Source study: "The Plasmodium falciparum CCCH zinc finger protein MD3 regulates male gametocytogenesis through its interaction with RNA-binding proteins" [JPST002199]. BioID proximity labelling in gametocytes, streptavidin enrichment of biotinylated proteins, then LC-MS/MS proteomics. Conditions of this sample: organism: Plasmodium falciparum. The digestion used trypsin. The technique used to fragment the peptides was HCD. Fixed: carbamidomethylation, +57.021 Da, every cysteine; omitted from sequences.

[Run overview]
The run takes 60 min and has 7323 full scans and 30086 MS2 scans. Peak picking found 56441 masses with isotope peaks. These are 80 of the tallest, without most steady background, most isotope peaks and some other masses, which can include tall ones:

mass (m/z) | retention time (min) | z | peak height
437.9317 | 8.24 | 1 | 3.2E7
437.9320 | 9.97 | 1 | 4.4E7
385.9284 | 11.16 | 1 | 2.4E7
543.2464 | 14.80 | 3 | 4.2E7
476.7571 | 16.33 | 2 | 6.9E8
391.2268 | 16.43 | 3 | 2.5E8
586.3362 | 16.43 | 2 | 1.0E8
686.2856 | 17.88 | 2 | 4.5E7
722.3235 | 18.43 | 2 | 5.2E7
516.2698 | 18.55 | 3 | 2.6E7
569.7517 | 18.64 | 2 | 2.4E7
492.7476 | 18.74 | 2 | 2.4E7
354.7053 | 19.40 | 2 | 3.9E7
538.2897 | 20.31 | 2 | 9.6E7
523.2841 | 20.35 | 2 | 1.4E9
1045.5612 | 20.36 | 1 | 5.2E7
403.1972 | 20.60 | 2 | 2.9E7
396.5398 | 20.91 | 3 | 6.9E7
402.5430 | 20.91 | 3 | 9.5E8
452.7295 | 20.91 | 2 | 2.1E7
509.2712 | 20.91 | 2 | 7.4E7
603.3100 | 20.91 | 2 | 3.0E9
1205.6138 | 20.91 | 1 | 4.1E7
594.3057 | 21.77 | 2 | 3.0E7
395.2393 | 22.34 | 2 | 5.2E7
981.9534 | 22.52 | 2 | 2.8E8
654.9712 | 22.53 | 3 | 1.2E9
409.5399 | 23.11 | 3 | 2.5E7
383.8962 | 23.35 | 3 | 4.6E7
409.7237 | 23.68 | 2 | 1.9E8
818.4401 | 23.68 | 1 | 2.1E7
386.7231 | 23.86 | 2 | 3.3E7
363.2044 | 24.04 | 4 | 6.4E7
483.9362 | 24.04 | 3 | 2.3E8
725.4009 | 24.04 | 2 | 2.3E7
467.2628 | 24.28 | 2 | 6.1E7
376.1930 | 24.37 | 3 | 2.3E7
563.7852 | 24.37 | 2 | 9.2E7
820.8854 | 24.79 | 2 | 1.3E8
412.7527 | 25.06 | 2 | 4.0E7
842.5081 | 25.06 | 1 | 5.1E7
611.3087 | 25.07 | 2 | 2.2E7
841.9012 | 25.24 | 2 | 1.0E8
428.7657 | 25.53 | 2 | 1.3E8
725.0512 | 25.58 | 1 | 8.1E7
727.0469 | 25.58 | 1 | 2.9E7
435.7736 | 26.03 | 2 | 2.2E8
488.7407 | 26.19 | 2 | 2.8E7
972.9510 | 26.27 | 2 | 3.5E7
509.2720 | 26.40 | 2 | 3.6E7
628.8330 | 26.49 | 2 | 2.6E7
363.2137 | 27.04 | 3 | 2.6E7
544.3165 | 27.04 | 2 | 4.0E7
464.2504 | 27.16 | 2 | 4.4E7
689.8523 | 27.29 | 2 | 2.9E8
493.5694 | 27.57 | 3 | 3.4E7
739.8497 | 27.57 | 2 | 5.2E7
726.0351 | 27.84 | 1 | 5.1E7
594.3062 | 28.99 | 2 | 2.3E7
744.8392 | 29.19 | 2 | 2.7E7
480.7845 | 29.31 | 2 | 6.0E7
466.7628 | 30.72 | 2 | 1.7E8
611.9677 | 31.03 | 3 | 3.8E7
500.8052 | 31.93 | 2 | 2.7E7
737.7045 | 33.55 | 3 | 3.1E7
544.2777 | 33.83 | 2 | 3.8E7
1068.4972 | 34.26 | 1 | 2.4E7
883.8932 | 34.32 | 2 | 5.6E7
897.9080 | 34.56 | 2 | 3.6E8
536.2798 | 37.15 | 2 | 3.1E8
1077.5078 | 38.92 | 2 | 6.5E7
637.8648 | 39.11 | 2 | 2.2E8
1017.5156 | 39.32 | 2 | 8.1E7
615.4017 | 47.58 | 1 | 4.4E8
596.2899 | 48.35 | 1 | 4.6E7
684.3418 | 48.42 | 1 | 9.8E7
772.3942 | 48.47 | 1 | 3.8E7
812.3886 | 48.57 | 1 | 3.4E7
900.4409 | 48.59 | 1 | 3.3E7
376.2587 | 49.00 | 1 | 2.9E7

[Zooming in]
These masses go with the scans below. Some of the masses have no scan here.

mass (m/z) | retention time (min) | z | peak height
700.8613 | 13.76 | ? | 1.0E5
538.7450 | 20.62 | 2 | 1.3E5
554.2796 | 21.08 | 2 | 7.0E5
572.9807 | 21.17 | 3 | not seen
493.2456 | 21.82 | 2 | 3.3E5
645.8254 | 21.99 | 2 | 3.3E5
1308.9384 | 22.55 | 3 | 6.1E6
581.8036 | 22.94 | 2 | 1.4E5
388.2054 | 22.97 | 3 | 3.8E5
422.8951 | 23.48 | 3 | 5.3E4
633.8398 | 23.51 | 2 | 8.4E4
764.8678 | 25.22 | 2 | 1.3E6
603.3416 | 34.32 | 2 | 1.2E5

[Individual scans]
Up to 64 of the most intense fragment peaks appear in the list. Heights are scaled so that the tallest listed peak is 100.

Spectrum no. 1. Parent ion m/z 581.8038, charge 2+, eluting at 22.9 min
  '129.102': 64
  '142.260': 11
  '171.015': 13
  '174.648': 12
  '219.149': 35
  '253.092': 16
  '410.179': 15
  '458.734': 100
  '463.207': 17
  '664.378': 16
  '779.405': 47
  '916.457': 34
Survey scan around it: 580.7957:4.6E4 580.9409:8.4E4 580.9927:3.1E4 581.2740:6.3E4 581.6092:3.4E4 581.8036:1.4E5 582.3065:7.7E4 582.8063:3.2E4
Sequence: FVHDNYVIR
Certainty: 85%
Lower-ranked matches: none
Fragment annotation: a2 = 219.15 | internal HD = 253.09 | y7++ = 458.73 | y5 = 664.38 | y6 = 779.41 | y7 = 916.46

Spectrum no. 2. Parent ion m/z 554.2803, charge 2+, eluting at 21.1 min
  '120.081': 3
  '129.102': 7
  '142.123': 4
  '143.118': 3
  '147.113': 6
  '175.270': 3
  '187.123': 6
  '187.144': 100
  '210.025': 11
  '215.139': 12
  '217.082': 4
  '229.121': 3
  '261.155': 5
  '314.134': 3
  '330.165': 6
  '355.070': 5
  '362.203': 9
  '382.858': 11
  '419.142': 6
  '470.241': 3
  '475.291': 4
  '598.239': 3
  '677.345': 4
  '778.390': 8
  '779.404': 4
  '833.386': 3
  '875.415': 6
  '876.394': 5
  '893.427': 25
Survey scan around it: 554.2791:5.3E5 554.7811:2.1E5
Sequence: TIDTSDLTNK
Certainty: 99%
Lower-ranked matches: none
Fragment annotation: y1-H2O = 129.10 | y1 = 147.11 | a2 = 187.14 | b2 = 215.14 | internal DT = 217.08 | y2 = 261.16 | b3 = 330.17 | y3 = 362.20 | internal DTSD = 419.14 | y4 = 475.29 | y6 = 677.35 | y7 = 778.39 | y8-H2O = 875.42 | y8-NH3 = 876.39 | y8 = 893.43

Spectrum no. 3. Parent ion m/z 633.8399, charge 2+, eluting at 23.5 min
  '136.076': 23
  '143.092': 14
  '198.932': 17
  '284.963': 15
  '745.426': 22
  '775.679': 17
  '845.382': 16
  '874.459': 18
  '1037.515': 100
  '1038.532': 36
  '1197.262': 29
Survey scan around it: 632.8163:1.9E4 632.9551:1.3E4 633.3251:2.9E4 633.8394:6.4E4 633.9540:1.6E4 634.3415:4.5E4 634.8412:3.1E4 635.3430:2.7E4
Sequence: TKYETELNLR
Certainty: 85%
Lower-ranked matches: none
Fragment annotation: imm(Y) = 136.08 | y6 = 745.43 | y7 = 874.46 | y8 = 1037.52

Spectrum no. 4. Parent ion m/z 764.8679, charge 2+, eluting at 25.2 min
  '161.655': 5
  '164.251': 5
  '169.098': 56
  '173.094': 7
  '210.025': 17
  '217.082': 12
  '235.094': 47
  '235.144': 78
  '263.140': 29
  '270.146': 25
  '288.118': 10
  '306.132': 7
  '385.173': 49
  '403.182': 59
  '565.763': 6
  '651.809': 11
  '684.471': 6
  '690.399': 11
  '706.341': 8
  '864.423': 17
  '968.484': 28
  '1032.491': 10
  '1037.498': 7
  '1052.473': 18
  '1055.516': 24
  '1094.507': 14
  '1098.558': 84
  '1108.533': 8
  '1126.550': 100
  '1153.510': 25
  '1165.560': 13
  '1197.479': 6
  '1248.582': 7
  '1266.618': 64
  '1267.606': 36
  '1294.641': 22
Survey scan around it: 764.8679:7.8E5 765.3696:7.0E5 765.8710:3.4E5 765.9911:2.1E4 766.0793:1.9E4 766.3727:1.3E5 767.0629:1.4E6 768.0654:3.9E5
Sequence: YVLTGRYDSAPATD
Certainty: 99%
Lower-ranked matches: none
Fragment annotation: internal AP = 169.10 | internal AT = 173.09 | y2-H2O = 217.08 | y2 = 235.09 | a2 = 235.14 | b2 = 263.14 | internal PAT = 270.15 | y3-H2O = 288.12 | y3 = 306.13 | y4-H2O = 385.17 | y4 = 403.18 | b6 = 690.40 | b8 = 968.48 | b9-H2O = 1037.50 | y10 = 1052.47 | b9 = 1055.52 | a10 = 1098.56 | b10-H2O = 1108.53 | b10 = 1126.55 | y11 = 1153.51 | y12-H2O = 1248.58 | y12 = 1266.62 | b12 = 1294.64

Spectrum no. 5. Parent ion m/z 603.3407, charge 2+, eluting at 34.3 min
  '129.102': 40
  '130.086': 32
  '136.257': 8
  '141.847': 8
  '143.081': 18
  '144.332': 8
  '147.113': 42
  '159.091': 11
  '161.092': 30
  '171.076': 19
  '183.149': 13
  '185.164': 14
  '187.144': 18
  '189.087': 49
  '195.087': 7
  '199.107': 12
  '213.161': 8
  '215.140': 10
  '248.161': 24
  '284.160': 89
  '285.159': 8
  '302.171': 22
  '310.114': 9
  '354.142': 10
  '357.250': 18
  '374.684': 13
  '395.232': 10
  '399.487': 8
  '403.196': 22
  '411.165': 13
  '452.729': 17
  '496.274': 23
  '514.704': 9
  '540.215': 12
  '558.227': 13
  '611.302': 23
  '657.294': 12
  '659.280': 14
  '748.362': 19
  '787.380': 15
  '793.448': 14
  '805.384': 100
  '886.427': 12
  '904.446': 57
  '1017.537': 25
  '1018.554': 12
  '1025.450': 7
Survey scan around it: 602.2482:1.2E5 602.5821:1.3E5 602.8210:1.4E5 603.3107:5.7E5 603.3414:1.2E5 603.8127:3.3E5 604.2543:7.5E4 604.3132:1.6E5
Sequence: not identified

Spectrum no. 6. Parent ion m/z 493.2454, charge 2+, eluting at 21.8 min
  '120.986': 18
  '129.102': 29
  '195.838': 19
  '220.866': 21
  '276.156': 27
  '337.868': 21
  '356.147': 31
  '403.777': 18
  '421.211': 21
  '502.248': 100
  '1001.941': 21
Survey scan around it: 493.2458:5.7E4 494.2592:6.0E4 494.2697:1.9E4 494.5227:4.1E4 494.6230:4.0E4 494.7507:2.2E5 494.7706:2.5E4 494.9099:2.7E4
Sequence: none found

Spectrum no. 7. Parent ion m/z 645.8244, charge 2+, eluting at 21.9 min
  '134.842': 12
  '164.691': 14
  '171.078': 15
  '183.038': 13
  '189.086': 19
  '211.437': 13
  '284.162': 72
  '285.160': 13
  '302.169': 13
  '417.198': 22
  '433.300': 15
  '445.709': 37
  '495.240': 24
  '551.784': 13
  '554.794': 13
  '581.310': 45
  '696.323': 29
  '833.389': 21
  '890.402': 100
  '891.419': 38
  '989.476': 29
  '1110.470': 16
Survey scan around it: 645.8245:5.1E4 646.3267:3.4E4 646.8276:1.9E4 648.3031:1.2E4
Sequence: no reliable match

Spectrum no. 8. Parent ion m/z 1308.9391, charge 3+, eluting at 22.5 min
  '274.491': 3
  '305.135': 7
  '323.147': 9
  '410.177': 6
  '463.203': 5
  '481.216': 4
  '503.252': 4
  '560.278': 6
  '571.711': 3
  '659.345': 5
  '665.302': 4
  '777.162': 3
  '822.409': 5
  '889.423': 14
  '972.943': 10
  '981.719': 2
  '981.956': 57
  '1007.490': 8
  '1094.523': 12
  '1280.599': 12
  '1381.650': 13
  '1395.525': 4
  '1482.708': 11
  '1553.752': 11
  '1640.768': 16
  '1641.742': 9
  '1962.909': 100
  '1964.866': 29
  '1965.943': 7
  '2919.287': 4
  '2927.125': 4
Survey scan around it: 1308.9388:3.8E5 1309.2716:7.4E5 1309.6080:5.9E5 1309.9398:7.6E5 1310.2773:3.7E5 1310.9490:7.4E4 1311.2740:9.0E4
Sequence: none found

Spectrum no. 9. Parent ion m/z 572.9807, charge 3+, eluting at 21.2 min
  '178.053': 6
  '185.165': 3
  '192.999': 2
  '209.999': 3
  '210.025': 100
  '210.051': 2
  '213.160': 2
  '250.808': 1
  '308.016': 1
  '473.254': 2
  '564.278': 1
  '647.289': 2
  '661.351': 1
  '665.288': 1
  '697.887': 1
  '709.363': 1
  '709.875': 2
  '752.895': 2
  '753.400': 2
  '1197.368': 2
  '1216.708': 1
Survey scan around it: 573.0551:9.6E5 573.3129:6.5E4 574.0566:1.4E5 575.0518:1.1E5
Sequence: VLSPADKTNVKAAW[Dioxidation]GK
Certainty: 35%
Lower-ranked matches: none
Fragment annotation: a2 = 185.17 | b2 = 213.16 | y13+++ = 473.25 | y5 = 564.28 | y13++ = 709.36 | y14++ = 752.90 | y14++ isotope = 753.40

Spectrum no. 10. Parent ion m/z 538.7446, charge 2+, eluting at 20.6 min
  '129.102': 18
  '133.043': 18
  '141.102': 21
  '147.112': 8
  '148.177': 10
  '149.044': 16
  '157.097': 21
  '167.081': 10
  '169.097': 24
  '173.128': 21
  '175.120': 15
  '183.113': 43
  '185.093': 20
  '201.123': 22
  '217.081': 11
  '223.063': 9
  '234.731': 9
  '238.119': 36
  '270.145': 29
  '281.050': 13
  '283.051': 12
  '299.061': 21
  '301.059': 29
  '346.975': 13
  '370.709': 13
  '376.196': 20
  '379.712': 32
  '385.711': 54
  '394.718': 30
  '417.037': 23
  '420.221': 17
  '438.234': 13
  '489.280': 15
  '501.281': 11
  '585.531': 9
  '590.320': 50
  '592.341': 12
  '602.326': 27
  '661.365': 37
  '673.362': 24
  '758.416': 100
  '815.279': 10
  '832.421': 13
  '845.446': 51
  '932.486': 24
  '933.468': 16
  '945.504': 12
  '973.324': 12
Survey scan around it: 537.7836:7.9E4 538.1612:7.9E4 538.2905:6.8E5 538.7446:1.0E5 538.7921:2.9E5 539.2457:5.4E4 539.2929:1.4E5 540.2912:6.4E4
Sequence: no peptide assigned

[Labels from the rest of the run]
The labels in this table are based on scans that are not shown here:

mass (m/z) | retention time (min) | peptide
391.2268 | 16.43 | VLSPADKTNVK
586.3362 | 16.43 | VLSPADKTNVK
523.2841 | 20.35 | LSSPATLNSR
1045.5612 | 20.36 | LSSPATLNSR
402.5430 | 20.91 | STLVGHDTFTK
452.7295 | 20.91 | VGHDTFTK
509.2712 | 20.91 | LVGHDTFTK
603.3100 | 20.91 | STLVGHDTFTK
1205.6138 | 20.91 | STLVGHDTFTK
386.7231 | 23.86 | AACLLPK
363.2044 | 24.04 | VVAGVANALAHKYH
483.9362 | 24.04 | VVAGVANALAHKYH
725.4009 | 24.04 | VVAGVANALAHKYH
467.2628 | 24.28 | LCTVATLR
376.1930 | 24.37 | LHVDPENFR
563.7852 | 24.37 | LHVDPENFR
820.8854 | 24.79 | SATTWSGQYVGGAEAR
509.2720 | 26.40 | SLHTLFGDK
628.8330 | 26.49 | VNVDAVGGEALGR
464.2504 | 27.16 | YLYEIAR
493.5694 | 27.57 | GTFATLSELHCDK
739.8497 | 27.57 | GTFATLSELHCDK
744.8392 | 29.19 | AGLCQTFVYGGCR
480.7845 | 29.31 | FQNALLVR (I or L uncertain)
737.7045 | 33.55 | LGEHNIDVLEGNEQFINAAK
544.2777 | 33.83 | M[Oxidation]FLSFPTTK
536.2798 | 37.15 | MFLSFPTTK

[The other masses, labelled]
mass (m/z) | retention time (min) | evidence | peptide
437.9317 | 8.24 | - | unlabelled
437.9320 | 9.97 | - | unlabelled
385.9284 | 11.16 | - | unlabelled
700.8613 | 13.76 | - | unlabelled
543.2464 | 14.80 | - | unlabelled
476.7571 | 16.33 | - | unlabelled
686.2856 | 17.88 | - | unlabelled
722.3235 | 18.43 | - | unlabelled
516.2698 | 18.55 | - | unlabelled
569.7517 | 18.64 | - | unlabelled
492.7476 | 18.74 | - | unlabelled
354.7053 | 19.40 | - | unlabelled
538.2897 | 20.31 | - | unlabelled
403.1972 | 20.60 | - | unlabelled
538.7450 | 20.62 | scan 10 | unlabelled
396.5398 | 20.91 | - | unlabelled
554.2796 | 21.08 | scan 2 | TIDTSDLTNK
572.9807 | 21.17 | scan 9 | VLSPADKTNVKAAW[Dioxidation]GK (only a guess)
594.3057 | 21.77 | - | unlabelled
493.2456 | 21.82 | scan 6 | unlabelled
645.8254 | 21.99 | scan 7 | unlabelled
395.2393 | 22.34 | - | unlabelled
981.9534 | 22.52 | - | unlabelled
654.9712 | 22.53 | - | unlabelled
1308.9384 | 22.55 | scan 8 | unlabelled
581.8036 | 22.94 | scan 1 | FVHDNYVIR
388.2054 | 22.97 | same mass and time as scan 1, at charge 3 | FVHDNYVIR
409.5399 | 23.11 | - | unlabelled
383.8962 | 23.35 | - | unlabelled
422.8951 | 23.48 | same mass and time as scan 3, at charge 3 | TKYETELNLR
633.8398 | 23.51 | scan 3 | TKYETELNLR
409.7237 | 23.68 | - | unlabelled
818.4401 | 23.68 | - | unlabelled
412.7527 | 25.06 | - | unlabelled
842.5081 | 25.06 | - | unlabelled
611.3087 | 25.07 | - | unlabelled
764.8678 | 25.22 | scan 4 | YVLTGRYDSAPATD
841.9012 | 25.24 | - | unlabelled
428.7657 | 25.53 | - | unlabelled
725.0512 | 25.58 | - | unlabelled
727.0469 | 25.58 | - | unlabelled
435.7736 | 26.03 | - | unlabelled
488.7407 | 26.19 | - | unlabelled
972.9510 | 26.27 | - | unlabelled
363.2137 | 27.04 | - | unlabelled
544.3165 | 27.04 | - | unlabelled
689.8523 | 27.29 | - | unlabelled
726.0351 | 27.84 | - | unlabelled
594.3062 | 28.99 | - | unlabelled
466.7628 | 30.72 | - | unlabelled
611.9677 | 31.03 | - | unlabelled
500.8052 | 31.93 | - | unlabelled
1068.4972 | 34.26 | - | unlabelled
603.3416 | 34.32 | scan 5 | unlabelled
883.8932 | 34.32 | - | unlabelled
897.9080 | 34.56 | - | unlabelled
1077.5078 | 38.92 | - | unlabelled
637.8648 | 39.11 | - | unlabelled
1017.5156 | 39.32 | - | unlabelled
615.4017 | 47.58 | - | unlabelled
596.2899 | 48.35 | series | probably an ethoxylated polymer, in a series with steps of C2H4O
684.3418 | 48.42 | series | probably an ethoxylated polymer, in a series with steps of C2H4O
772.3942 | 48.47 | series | probably an ethoxylated polymer, in a series with steps of C2H4O
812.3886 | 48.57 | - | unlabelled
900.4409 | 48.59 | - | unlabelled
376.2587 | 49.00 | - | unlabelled